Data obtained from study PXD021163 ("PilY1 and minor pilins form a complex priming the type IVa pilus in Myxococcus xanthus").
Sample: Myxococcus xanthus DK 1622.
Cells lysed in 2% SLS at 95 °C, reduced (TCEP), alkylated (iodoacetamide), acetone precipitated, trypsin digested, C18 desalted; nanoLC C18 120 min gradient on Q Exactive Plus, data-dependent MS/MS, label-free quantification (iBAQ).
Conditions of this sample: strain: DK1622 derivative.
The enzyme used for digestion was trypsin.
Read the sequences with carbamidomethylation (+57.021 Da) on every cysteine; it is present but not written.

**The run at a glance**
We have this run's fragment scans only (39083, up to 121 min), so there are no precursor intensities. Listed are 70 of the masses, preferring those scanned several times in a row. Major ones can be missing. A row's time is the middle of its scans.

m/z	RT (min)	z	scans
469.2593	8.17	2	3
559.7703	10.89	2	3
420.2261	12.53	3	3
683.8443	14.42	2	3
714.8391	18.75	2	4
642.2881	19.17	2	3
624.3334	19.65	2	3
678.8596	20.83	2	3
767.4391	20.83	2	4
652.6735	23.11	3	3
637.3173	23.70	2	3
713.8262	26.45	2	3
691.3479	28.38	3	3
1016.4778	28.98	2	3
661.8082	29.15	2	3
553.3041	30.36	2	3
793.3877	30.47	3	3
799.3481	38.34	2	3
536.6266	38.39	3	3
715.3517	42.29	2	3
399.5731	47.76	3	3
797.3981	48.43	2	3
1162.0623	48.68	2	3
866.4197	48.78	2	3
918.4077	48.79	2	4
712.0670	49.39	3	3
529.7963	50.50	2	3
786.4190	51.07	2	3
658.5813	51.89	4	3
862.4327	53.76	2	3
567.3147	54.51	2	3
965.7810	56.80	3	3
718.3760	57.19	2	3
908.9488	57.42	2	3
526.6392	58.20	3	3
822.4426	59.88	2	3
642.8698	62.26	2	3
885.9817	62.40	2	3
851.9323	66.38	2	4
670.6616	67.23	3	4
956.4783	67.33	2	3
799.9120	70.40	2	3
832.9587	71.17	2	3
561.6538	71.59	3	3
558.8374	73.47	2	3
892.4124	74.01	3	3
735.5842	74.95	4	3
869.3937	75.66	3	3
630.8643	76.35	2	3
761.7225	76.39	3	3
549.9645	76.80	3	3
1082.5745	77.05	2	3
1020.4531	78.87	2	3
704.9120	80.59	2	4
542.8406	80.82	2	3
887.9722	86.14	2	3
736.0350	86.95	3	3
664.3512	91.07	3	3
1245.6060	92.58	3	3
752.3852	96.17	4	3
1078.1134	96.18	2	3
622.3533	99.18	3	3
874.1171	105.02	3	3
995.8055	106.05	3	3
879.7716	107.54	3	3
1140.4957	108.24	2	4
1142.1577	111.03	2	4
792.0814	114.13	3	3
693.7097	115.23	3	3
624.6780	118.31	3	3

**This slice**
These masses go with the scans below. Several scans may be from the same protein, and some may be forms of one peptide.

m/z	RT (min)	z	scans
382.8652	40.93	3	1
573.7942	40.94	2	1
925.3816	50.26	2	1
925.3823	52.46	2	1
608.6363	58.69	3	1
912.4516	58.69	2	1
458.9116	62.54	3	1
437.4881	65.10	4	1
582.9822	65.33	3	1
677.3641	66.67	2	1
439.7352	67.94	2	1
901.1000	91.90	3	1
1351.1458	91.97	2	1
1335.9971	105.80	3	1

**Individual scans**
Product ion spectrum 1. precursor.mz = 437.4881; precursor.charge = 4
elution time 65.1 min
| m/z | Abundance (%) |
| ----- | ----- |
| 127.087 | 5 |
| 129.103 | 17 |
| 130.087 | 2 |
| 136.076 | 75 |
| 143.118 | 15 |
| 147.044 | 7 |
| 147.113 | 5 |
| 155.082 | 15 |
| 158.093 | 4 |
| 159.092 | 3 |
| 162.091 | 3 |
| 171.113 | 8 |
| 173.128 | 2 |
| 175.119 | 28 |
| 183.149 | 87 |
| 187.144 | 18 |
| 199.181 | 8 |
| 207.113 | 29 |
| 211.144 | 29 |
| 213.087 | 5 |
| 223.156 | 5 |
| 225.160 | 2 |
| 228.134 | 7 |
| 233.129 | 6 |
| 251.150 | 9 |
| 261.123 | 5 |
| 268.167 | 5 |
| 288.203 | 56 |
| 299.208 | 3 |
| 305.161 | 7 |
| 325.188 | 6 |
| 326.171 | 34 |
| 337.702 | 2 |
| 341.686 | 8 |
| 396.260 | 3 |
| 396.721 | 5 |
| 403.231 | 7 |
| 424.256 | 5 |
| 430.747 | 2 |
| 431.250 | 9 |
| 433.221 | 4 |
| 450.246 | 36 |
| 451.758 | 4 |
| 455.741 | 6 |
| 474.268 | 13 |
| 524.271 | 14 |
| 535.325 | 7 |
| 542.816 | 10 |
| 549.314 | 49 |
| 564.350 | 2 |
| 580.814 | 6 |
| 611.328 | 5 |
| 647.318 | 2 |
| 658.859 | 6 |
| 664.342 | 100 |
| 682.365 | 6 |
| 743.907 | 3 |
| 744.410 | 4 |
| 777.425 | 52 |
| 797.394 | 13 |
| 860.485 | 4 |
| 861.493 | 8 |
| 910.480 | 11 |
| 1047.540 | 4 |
Proposed peptide: YPGLGVLHLDAHADLR
Estimated probability: 99%
Other candidates: -
From: Agmatinase (MXAN_4431, Q1D421)
Ions assigned: 127.09 internal-PG-CO, 136.08 imm Y, 143.12 internal-GL-CO, 155.08 internal-PG, 158.09 y1-NH3, 171.11 internal-GL, 175.12 y1, 223.16 internal-LH-CO, 228.13 internal-GLG, 233.13 a2, 251.15 internal-LH, 261.12 b2, 268.17 internal-PGL, 288.20 y2, 325.19 internal-PGLG, 341.69 y6²⁺, 396.72 y15⁴⁺, 403.23 y3, 424.26 internal-PGLGV, 455.74 y8²⁺, 474.27 y4, 524.27 y9²⁺, 580.81 y10²⁺, 611.33 y5, 658.86 y12²⁺, 682.37 y6, 743.91 y14²⁺, 744.41 y14²⁺ iso1, 797.39 y7, 910.48 y8, 1047.54 y9

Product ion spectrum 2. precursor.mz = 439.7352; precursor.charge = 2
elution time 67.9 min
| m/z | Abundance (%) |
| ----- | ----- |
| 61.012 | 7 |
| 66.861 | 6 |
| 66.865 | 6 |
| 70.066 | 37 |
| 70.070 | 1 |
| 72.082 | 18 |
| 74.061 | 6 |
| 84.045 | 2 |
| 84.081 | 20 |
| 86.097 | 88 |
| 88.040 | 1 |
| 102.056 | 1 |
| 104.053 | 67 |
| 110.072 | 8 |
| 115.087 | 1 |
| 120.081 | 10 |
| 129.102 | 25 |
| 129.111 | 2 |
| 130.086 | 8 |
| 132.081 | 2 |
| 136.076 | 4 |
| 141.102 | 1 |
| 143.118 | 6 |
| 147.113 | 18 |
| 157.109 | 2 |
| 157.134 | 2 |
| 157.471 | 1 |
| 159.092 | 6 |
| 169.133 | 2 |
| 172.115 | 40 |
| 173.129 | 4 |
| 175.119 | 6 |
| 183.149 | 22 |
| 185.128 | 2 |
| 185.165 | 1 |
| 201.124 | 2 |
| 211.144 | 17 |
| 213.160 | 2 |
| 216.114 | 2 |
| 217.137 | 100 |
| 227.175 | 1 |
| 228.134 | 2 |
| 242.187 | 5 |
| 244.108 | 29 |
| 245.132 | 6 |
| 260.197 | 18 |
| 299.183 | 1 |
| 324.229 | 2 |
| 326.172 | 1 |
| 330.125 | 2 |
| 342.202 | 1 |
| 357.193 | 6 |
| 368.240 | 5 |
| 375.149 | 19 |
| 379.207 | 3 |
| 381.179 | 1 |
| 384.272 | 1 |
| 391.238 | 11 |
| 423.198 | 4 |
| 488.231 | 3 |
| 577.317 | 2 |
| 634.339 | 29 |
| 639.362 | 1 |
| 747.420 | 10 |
Proposed peptide: MIGWMLK
Estimated probability: 99%
Other candidates: -
From: Agmatinase (MXAN_4431, Q1D421)
Ions assigned: 84.08 imm K-NH3, 86.10 imm L/I, 104.05 imm M, 129.10 y1-H2O, 130.09 y1-NH3, 147.11 y1, 159.09 imm W, 216.11 internal-GW-CO, 217.14 a2, 242.19 y2-H2O, 244.11 internal-GW, 245.13 b2, 260.20 y2, 357.19 internal-IGW, 375.15 internal-GWM, 391.24 y3, 488.23 b4, 577.32 y4, 634.34 y5, 747.42 y6

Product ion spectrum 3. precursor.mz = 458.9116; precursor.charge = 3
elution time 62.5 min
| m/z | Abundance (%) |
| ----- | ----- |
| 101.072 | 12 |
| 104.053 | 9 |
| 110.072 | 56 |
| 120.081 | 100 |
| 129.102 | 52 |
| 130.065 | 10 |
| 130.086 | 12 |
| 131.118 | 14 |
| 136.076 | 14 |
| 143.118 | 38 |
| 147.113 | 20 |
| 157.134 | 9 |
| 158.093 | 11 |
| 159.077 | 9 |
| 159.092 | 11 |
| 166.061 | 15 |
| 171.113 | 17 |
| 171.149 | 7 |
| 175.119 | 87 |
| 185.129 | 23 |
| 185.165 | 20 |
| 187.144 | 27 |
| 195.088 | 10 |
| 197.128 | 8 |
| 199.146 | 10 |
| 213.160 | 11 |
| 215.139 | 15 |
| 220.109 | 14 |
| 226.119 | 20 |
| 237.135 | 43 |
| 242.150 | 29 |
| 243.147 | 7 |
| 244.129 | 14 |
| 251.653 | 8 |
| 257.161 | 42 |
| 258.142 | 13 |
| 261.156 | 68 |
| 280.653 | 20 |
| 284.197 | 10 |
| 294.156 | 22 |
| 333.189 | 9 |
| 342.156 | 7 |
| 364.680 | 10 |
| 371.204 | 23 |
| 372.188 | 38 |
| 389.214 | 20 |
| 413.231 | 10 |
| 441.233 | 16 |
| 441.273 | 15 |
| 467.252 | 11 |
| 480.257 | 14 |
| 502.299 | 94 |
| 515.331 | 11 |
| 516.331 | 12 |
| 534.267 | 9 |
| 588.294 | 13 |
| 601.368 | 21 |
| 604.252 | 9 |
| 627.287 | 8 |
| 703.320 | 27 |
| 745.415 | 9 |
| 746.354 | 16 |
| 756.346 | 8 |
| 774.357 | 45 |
Proposed peptide: VHGFFDAVLQNK
Estimated probability: 99%
Other candidates: -
From: Agmatinase (MXAN_4431, Q1D421)
Ions assigned: 101.07 imm Q, 110.07 imm H, 120.08 imm F, 129.10 y1-H2O, 130.09 y1-NH3, 143.12 internal-AV-CO, 147.11 y1, 171.11 internal-AV, 185.17 internal-VL-CO, 195.09 internal-HG, 213.16 internal-VL, 237.14 b2, 242.15 internal-LQ, 243.15 y2-H2O, 244.13 y2-NH3, 251.65 y4²⁺, 261.16 y2, 284.20 internal-AVL, 294.16 b3, 342.16 internal-HGF, 371.20 y3-H2O, 372.19 y3-NH3, 389.21 y3, 502.30 y4, 588.29 b5, 601.37 y5, 703.32 b6, 756.35 b7-H2O, 774.36 b7

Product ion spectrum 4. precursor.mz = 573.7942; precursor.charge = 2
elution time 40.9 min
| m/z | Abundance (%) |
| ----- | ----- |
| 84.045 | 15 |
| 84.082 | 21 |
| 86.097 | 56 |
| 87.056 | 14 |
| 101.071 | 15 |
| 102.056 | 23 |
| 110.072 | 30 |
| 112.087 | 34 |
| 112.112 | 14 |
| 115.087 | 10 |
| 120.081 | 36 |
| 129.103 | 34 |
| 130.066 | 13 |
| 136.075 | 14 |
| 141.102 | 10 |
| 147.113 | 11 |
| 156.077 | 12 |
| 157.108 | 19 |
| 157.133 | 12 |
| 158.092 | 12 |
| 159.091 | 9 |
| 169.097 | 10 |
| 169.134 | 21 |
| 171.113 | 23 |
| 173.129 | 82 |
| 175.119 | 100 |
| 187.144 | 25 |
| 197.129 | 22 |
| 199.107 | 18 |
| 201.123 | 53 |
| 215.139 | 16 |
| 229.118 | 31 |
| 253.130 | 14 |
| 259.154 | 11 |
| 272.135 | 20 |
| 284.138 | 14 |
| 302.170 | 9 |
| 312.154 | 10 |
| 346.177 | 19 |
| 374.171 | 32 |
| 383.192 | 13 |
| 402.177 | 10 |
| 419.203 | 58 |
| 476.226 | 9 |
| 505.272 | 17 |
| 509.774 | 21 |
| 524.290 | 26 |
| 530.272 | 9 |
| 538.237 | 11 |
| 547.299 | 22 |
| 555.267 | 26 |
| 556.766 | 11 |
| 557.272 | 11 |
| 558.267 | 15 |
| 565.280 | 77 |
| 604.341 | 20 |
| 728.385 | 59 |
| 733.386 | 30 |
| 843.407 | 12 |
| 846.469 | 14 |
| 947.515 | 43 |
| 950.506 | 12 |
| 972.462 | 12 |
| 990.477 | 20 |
Proposed peptide: RFDGVPWNR
Estimated probability: 99%
Other candidates: -
From: Agmatinase (MXAN_4431, Q1D421)
Ions assigned: 87.06 imm N, 112.09 imm R-NH3, 120.08 imm F, 157.11 y1-H2O, 158.09 y1-NH3, 159.09 imm W, 175.12 y1, 272.14 y2-NH3, 402.18 b3-NH3, 419.20 b3, 476.23 b4, 555.27 y4-NH3, 558.27 b5-NH3, 565.28 precursor-NH3²⁺, 728.39 y6, 843.41 y7, 972.46 b8, 990.48 y8
Probable co-eluting peptide: TVTLEVSSGVR (2+, m/z 574.32): 201.12 b2, 302.17 b3, 505.27 y5, 604.34 y6, 733.39 y7, 846.47 y8, 947.52 y9

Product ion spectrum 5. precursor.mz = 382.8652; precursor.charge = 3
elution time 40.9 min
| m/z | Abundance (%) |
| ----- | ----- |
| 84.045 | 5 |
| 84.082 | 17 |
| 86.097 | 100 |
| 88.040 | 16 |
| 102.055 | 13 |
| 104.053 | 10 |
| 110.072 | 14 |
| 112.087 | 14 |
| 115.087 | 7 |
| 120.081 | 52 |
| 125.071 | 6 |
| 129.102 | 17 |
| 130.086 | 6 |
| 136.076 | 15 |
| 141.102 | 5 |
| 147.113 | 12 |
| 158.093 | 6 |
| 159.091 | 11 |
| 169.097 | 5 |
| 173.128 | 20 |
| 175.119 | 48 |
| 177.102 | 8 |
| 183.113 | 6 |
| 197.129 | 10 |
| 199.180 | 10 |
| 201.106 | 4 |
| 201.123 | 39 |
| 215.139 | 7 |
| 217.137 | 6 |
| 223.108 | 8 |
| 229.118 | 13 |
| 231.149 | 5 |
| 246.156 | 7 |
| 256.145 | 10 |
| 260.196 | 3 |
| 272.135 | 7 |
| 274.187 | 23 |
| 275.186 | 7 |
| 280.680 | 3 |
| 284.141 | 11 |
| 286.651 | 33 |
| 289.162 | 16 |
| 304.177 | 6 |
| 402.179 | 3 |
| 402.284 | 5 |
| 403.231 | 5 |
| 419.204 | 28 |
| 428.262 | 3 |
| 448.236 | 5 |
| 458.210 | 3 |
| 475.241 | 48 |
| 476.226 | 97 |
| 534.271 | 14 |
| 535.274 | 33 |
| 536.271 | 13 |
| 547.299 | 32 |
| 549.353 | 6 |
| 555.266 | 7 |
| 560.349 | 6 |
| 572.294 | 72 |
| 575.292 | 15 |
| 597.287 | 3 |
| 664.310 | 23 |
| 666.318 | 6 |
The same neutral mass as scan 4, in a different charge state and at about the same time. Recurring here: that scan's b3, b4 and y1.
Proposed peptide: RFDGVPWNR
Estimated probability: 99%
Other candidates: -
From: Agmatinase (MXAN_4431, Q1D421)
Ions assigned: 88.04 imm D, 112.09 imm R-NH3, 120.08 imm F, 158.09 y1-NH3, 159.09 imm W, 175.12 y1, 197.13 internal-VP, 256.15 internal-PW-CO, 272.14 y2-NH3, 284.14 internal-PW, 286.65 y4²⁺, 289.16 y2, 304.18 b2, 402.18 b3-NH3, 419.20 b3, 458.21 b4-H2O, 475.24 y3, 476.23 b4, 547.30 a5, 555.27 y4-NH3, 572.29 y4, 575.29 b5

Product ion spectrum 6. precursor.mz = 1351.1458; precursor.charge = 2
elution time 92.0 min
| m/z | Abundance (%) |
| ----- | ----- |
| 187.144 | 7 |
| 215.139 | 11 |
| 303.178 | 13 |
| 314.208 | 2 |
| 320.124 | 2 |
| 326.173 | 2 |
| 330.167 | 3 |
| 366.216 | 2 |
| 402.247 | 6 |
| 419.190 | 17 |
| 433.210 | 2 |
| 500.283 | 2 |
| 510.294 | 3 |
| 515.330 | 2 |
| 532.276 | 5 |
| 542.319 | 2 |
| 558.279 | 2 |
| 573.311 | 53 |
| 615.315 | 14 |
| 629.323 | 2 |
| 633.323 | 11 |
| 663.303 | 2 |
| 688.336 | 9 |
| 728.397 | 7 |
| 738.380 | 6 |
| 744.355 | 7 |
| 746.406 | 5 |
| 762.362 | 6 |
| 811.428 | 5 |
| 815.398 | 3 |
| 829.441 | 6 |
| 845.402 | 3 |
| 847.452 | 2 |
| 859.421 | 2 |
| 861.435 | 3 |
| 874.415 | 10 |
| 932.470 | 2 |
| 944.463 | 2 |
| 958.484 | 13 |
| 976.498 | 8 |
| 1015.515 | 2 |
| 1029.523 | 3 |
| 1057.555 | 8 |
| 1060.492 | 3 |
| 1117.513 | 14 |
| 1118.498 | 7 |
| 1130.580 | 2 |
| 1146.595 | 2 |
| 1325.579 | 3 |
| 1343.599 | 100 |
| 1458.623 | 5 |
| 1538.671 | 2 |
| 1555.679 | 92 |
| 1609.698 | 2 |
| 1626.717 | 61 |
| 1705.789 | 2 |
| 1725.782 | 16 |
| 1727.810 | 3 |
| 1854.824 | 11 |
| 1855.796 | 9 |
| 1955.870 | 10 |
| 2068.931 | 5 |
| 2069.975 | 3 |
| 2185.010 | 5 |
Proposed peptide: TIVGFDLTEVAPDPEGGEWDGNVGAR
Estimated probability: 99%
Other candidates: -
From: Agmatinase (MXAN_4431, Q1D421)
Ions assigned: 187.14 a2, 215.14 b2, 303.18 y3, 314.21 b3, 320.12 internal-GFD, 330.17 internal-DLT, 402.25 y4, 419.19 internal-VGFD, 433.21 internal-GFDL, 500.28 b5-H2O, 573.31 y6, 615.32 b6-H2O, 633.32 b6, 663.30 y13-H2O²⁺, 688.34 y7, 728.40 b7-H2O, 746.41 b7, 829.44 b8-H2O, 847.45 b8, 874.42 y8, 958.48 b9-H2O, 976.50 b9, 1057.56 b10-H2O, 1060.49 y10, 1117.51 y11, 1146.60 b11, 1325.58 y13-H2O, 1343.60 y13, 1458.62 y14, 1555.68 y15, 1609.70 y16-NH3, 1626.72 y16, 1725.78 y17, 1854.82 y18, 1955.87 y19

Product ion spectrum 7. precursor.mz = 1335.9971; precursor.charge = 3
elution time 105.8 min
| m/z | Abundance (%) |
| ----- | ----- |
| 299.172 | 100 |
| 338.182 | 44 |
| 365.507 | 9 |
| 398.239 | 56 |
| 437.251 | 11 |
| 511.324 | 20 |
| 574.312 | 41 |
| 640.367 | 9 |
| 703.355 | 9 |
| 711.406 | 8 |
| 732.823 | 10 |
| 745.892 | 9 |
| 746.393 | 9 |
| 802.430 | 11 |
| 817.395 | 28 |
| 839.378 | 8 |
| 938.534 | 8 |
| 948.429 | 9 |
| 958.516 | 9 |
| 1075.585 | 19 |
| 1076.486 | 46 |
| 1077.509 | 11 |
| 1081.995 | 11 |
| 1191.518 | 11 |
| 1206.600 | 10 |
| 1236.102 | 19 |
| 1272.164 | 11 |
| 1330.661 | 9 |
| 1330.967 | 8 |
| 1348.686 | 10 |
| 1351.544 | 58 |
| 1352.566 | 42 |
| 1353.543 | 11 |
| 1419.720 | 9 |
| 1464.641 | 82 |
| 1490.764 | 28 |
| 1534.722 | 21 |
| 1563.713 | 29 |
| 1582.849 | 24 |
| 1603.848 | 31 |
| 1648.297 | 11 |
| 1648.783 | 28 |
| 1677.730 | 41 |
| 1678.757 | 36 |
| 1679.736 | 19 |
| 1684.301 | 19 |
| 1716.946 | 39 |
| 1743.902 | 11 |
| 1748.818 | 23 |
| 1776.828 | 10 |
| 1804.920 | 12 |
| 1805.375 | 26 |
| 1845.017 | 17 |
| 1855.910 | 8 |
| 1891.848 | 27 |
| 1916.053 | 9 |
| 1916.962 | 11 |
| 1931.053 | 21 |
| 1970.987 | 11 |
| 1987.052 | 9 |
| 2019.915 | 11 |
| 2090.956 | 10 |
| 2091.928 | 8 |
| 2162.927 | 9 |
Proposed peptide: AQVVIEAGGIHSGEAALIQAAQDVNVLCDQMNEHVYR
Estimated probability: 99%
Other candidates: -
From: Agmatinase (MXAN_4431, Q1D421)
Ions assigned: 299.17 b3, 338.18 y2, 398.24 b4, 437.25 y3, 511.32 b5, 574.31 y4, 640.37 b6, 703.36 y5, 711.41 b7, 732.82 y11²⁺, 745.89 b16²⁺, 746.39 b16²⁺ iso1, 802.43 b17²⁺, 817.40 y6, 839.38 y13²⁺, 938.53 b10, 948.43 y7, 958.52 b20²⁺, 1075.59 b11, 1076.49 y8, 1191.52 y9, 1330.66 b14-H2O, 1348.69 b14, 1351.54 y10, 1419.72 b15, 1464.64 y11, 1490.76 b16, 1534.72 y27²⁺, 1563.71 y12, 1603.85 b17, 1648.30 y30²⁺, 1677.73 y13, 1716.95 b18, 1776.83 y14, 1845.02 b19, 1891.85 y15, 1916.05 b20, 1987.05 b21, 2019.92 y16, 2090.96 y17

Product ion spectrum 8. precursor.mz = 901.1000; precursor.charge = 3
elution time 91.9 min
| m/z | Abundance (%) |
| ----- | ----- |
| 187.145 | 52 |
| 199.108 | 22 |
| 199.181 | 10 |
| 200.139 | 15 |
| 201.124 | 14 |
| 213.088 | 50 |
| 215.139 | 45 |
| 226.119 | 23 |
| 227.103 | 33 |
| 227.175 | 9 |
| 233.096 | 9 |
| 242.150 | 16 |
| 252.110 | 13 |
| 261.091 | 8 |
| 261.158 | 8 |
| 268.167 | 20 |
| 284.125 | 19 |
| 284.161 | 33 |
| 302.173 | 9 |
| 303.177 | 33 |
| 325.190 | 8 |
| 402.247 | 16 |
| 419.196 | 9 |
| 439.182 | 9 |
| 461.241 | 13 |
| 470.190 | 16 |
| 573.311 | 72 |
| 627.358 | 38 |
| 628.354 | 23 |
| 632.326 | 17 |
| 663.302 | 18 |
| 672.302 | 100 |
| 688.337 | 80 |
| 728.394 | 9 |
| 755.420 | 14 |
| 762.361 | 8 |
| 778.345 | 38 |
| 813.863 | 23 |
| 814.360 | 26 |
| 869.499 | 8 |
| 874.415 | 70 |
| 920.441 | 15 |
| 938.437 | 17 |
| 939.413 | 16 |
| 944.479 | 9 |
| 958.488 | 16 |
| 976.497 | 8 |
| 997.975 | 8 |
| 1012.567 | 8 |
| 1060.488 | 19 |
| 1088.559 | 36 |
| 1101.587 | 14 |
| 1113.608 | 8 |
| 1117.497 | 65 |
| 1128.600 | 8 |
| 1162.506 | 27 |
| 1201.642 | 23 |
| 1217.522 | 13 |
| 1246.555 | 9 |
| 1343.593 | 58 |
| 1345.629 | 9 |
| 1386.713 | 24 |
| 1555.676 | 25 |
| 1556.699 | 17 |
The same neutral mass as scan 6, in a different charge state and at about the same time. The peaks in common include that scan's y4, y6, y7, y8, y10, y11, y13 and y15.
Proposed peptide: TIVGFDLTEVAPDPEGGEWDGNVGAR
Estimated probability: 99%
Other candidates: -
From: Agmatinase (MXAN_4431, Q1D421)
Ions assigned: 187.15 a2, 199.11 internal-PE-CO, 213.09 internal-PD, 215.14 b2, 227.10 internal-PE, 268.17 internal-VAP, 284.13 internal-APD, 303.18 y3, 402.25 y4, 439.18 internal-PDPE, 470.19 internal-PEGGE, 573.31 y6, 663.30 y13-H2O²⁺, 672.30 y13²⁺, 688.34 y7, 728.39 b7-H2O, 778.35 y15²⁺, 813.86 y16²⁺, 814.36 y16²⁺ iso1, 874.42 y8, 958.49 b9-H2O, 976.50 b9, 1060.49 y10, 1117.50 y11, 1128.60 b11-H2O, 1246.56 y12, 1343.59 y13, 1555.68 y15

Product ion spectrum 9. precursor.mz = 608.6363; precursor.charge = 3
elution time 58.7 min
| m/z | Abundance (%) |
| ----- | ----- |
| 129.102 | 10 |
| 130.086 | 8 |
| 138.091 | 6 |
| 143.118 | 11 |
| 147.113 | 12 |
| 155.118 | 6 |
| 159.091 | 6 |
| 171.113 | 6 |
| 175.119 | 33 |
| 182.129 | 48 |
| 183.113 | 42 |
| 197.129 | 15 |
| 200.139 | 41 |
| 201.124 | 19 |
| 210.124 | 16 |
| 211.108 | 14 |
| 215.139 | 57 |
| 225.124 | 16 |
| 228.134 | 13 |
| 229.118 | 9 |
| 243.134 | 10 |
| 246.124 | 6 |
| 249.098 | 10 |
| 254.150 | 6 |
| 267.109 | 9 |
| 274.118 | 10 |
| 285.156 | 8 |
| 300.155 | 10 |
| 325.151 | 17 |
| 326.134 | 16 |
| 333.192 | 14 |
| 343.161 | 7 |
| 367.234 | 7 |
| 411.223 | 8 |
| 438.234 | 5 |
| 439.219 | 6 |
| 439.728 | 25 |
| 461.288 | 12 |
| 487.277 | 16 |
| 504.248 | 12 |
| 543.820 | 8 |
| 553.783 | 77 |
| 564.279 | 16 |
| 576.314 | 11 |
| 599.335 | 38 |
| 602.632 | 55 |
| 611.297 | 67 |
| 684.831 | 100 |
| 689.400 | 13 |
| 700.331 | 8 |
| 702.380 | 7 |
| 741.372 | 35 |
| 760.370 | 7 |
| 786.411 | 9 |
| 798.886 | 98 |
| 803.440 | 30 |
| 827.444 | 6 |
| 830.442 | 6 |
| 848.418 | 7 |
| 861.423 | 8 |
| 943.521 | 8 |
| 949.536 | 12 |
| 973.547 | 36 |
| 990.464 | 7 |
Proposed peptide: QVDLFDVETGRPYER
Estimated probability: 99%
Other candidates: -
From: Agmatinase (MXAN_4431, Q1D421)
Ions assigned: 175.12 y1, 200.14 a2, 201.12 internal-DL-CO, 210.12 b2-H2O, 211.11 b2-NH3, 228.13 b2, 229.12 internal-DL, 325.15 b3-H2O, 326.13 b3-NH3, 343.16 b3, 438.23 b4-H2O, 439.22 b4-NH3, 439.73 y7²⁺, 504.25 y8²⁺, 553.78 y9²⁺, 564.28 y4, 602.63 precursor-H2O³⁺, 611.30 y10²⁺, 684.83 y11²⁺, 700.33 b6-H2O, 741.37 y12²⁺, 760.37 y6-NH3, 798.89 y13²⁺, 848.42 y14²⁺, 861.42 y7-NH3, 990.46 y8-NH3
Probable co-eluting peptide: ELGLNLDKWK (2+, m/z 608.34): 147.11 y1, 243.13 b2, 300.16 b3, 333.19 y2, 461.29 y3, 576.31 y4, 689.40 y5, 803.44 y6, 973.55 y8

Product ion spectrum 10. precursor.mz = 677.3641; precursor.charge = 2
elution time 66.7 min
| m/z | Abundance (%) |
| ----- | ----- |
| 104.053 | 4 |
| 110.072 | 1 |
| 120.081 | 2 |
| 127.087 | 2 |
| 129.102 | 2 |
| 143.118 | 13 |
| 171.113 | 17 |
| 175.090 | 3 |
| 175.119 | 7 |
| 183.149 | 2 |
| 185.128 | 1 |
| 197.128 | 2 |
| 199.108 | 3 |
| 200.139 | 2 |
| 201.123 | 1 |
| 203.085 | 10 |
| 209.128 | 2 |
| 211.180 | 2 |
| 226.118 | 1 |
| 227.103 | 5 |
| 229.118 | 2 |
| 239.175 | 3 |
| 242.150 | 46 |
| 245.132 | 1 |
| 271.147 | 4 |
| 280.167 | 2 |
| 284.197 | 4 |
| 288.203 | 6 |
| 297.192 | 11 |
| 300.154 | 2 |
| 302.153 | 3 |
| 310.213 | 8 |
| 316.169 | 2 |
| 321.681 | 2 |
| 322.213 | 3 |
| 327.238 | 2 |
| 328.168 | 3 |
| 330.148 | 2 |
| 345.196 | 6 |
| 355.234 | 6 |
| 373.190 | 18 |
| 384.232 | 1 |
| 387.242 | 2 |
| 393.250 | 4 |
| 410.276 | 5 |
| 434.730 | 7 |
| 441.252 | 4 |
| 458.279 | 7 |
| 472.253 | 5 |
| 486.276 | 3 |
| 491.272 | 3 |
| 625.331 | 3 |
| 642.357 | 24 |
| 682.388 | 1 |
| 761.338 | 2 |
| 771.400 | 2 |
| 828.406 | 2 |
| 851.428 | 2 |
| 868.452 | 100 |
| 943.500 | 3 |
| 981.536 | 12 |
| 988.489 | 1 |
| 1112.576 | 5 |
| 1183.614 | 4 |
Proposed peptide: GIAMLPEPQELR
Estimated probability: 99%
Other candidates: -
From: Agmatinase (MXAN_4431, Q1D421)
Ions assigned: 104.05 imm M, 143.12 a2, 171.11 b2, 175.09 internal-AM-CO, 175.12 y1, 185.13 internal-IA, 199.11 internal-PE-CO, 203.09 internal-AM, 226.12 internal-PQ, 227.10 internal-PE, 242.15 b3, 245.13 internal-ML, 288.20 y2, 316.17 internal-IAM, 345.20 a4, 373.19 b4, 434.73 y7²⁺, 458.28 a5, 486.28 b5, 491.27 y8²⁺, 625.33 y5-NH3, 642.36 y5, 771.40 y6, 851.43 y7-NH3, 868.45 y7, 981.54 y8, 1112.58 y9, 1183.61 y10

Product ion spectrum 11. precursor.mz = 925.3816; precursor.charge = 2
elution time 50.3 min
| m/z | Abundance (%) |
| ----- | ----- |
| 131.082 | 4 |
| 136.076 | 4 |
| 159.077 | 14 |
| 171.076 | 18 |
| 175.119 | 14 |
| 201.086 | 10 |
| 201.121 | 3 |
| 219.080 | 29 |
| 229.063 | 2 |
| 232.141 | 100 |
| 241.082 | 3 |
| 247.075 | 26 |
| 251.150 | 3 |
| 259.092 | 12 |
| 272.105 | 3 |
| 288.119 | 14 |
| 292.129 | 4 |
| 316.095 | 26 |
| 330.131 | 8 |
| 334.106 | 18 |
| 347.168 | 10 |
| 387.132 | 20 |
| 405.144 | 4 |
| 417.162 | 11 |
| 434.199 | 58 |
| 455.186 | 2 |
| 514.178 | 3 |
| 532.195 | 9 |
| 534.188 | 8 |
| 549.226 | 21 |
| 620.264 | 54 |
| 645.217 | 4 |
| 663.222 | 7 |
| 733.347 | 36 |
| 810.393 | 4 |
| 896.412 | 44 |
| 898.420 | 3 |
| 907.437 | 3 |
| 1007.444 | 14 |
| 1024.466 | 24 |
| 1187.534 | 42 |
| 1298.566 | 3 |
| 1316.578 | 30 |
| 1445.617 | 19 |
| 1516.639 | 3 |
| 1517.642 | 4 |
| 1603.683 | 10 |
Proposed peptide: DMSAEEYQYIADSN[Deamidated]GR
Estimated probability: 99%
Other candidates: -
From: Agmatinase (MXAN_4431, Q1D421)
Ions assigned: 131.08 internal-SA-CO, 136.08 imm Y, 159.08 internal-SA, 175.12 y1, 201.09 internal-AE, 219.08 a2, 229.06 b2-H2O, 232.14 y2, 241.08 internal-EE-H2O, 247.08 b2, 259.09 internal-EE, 288.12 internal-SAE, 292.13 internal-YQ, 316.10 b3-H2O, 330.13 internal-AEE, 334.11 b3, 347.17 y3, 387.13 b4-H2O, 405.14 b4, 417.16 internal-SAEE, 434.20 y4, 532.20 y5-NH3, 534.19 b5, 549.23 y5, 620.26 y6, 645.22 b6-H2O, 733.35 y7, 896.41 y8, 1007.44 y9-NH3, 1024.47 y9, 1187.53 y10, 1298.57 y11-H2O, 1316.58 y11, 1445.62 y12, 1603.68 y14

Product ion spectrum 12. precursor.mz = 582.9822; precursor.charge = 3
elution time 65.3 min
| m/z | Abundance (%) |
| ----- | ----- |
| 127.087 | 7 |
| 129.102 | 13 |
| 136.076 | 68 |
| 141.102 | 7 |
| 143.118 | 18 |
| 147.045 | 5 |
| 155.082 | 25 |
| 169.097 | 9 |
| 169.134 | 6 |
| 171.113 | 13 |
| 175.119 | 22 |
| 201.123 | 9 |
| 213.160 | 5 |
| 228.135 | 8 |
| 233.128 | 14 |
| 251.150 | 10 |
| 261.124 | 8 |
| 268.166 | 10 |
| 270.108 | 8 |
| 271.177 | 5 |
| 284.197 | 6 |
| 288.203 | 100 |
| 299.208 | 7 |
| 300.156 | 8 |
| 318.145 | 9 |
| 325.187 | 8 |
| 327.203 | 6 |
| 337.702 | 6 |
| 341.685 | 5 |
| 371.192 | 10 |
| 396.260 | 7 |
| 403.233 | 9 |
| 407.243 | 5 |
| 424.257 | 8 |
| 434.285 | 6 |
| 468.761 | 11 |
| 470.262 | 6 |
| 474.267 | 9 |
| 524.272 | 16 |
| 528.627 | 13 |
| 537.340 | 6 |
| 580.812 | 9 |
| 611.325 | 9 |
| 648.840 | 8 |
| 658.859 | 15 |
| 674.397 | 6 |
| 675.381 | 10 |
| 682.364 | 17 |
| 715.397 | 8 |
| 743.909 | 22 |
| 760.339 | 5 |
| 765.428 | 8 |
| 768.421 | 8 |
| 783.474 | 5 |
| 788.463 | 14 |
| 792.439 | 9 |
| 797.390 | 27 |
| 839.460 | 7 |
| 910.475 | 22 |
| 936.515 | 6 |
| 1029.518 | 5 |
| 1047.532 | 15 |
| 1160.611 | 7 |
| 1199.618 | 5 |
Same neutral mass as scan 1, at another charge and at about the same time. The peaks in common include scan 1's y6²⁺, y7, y8, y9, y9²⁺, y10²⁺, y12²⁺ and y14²⁺.
Proposed peptide: YPGLGVLHLDAHADLR
Estimated probability: 99%
Other candidates: -
From: Agmatinase (MXAN_4431, Q1D421)
Ions assigned: 127.09 internal-PG-CO, 136.08 imm Y, 143.12 internal-GL-CO, 155.08 internal-PG, 171.11 internal-GL, 175.12 y1, 213.16 internal-VL, 228.14 internal-GLG, 233.13 a2, 251.15 internal-LH, 261.12 b2, 268.17 internal-PGL, 271.18 y2-NH3, 288.20 y2, 300.16 internal-LDA, 318.15 b3, 325.19 internal-PGLG, 327.20 internal-GLGV, 341.69 y6²⁺, 403.23 y3, 407.24 internal-GVLH, 424.26 internal-PGLGV, 474.27 y4, 524.27 y9²⁺, 528.63 y15³⁺, 537.34 internal-PGLGVL, 580.81 y10²⁺, 611.33 y5, 658.86 y12²⁺, 682.36 y6, 715.40 y13²⁺, 743.91 y14²⁺, 792.44 y15²⁺, 797.39 y7, 910.48 y8, 1029.52 y9-H2O, 1047.53 y9, 1160.61 y10

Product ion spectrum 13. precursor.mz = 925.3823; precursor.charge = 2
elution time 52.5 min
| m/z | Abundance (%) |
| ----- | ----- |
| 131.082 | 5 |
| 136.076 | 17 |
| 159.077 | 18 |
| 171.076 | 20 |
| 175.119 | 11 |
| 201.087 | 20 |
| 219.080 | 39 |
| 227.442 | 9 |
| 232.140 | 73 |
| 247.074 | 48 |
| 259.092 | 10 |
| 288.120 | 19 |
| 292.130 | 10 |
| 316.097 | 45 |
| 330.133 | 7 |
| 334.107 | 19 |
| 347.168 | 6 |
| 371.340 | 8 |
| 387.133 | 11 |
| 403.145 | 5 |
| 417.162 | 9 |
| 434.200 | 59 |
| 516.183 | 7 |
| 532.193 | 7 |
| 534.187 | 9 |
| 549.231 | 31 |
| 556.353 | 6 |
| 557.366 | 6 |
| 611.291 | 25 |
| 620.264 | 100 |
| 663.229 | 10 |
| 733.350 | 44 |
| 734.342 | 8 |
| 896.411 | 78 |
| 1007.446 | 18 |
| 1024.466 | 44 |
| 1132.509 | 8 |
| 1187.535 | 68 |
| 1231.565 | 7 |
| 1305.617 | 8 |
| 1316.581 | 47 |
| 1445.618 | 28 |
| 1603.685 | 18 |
The same precursor as scan 11, but 2 min later. Shared peaks include that scan's y6, y7, y8, y9, y10, y11, y12 and y14.
Proposed peptide: DMSAEEYQYIADSN[Deamidated]GR
Estimated probability: 99%
Other candidates: -
From: Agmatinase (MXAN_4431, Q1D421)
Ions assigned: 131.08 internal-SA-CO, 136.08 imm Y, 159.08 internal-SA, 175.12 y1, 201.09 internal-AE, 219.08 a2, 232.14 y2, 247.07 b2, 259.09 internal-EE, 288.12 internal-SAE, 292.13 internal-YQ, 316.10 b3-H2O, 330.13 internal-AEE, 334.11 b3, 347.17 y3, 387.13 b4-H2O, 417.16 internal-SAEE, 434.20 y4, 534.19 b5, 549.23 y5, 620.26 y6, 663.23 b6, 733.35 y7, 896.41 y8, 1007.45 y9-NH3, 1024.47 y9, 1187.54 y10, 1316.58 y11, 1445.62 y12, 1603.69 y14

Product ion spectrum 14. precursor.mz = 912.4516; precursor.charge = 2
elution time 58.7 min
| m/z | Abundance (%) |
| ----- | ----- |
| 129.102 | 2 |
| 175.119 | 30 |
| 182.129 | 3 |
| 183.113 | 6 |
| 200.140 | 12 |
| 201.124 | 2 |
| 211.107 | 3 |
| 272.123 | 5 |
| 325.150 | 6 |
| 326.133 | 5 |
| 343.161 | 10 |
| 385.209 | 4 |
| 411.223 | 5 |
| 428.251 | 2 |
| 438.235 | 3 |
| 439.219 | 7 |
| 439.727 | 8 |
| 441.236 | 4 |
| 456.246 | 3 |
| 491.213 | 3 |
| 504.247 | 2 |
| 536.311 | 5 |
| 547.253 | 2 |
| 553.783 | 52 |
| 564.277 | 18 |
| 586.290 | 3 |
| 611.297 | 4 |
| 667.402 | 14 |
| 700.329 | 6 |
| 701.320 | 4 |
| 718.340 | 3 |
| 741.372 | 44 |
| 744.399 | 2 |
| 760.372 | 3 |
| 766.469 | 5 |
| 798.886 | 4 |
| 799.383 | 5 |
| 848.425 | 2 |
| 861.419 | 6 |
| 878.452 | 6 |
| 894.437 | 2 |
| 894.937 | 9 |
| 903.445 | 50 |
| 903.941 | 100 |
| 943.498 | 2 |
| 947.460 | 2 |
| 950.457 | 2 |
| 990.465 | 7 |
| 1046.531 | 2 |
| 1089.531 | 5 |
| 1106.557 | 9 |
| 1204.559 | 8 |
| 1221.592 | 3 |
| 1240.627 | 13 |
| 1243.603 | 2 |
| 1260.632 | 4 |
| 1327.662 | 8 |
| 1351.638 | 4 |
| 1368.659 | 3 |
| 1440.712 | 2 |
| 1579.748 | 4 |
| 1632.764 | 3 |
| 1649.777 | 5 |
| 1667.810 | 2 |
The same neutral mass as scan 9, at another charge and at about the same time. The peaks in common include that scan's y4, y7²⁺, y8²⁺, y9²⁺, y10²⁺, y12²⁺, y13²⁺ and y14²⁺.
Proposed peptide: QVDLFDVETGRPYER
Estimated probability: 99%
Other candidates: -
From: Agmatinase (MXAN_4431, Q1D421)
Ions assigned: 175.12 y1, 200.14 a2, 211.11 b2-NH3, 325.15 b3-H2O, 326.13 b3-NH3, 343.16 b3, 428.25 a4, 438.24 b4-H2O, 439.22 b4-NH3, 439.73 y7²⁺, 456.25 b4, 491.21 internal-DLFD, 504.25 y8²⁺, 547.25 y4-NH3, 553.78 y9²⁺, 564.28 y4, 586.29 b5-NH3, 611.30 y10²⁺, 700.33 b6-H2O, 701.32 b6-NH3, 718.34 b6, 741.37 y12²⁺, 760.37 y6-NH3, 798.89 y13²⁺, 799.38 y13²⁺ iso1, 848.43 y14²⁺, 861.42 y7-NH3, 878.45 y7, 903.45 precursor-H2O²⁺, 903.94 precursor-NH3²⁺, 990.47 y8-NH3, 1089.53 y9-NH3, 1106.56 y9, 1204.56 y10-NH3, 1221.59 y10, 1243.60 b11-NH3, 1260.63 b11, 1351.64 y11-NH3, 1368.66 y11, 1579.75 y13-NH3, 1632.76 b14-NH3, 1649.78 b14

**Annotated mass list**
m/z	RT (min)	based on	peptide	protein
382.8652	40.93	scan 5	RFDGVPWNR	Agmatinase (Q1D421)
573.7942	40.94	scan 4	RFDGVPWNR	Agmatinase (Q1D421)
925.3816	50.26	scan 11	DMSAEEYQYIADSN[Deamidated]GR	Agmatinase (Q1D421)
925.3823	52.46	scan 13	DMSAEEYQYIADSN[Deamidated]GR	Agmatinase (Q1D421)
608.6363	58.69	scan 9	QVDLFDVETGRPYER	Agmatinase (Q1D421)
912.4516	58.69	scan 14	QVDLFDVETGRPYER	Agmatinase (Q1D421)
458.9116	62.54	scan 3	VHGFFDAVLQNK	Agmatinase (Q1D421)
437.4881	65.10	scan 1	YPGLGVLHLDAHADLR	Agmatinase (Q1D421)
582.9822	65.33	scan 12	YPGLGVLHLDAHADLR	Agmatinase (Q1D421)
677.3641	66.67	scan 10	GIAMLPEPQELR	Agmatinase (Q1D421)
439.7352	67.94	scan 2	MIGWMLK	Agmatinase (Q1D421)
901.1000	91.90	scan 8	TIVGFDLTEVAPDPEGGEWDGNVGAR	Agmatinase (Q1D421)
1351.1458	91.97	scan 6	TIVGFDLTEVAPDPEGGEWDGNVGAR	Agmatinase (Q1D421)
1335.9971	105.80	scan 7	AQVVIEAGGIHSGEAALIQAAQDVNVLCDQMNEHVYR	Agmatinase (Q1D421)

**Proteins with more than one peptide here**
- Scans 1, 2, 3, 4, 5, 6, 7, 8, 9, 10, 11, 12, 13 and 14: 9 peptides of Agmatinase (MXAN_4431, Q1D421). These scans cover residues 59-85, 95-131, 164-179, 213-249, 305-330 and 335-341 of its 345 residues.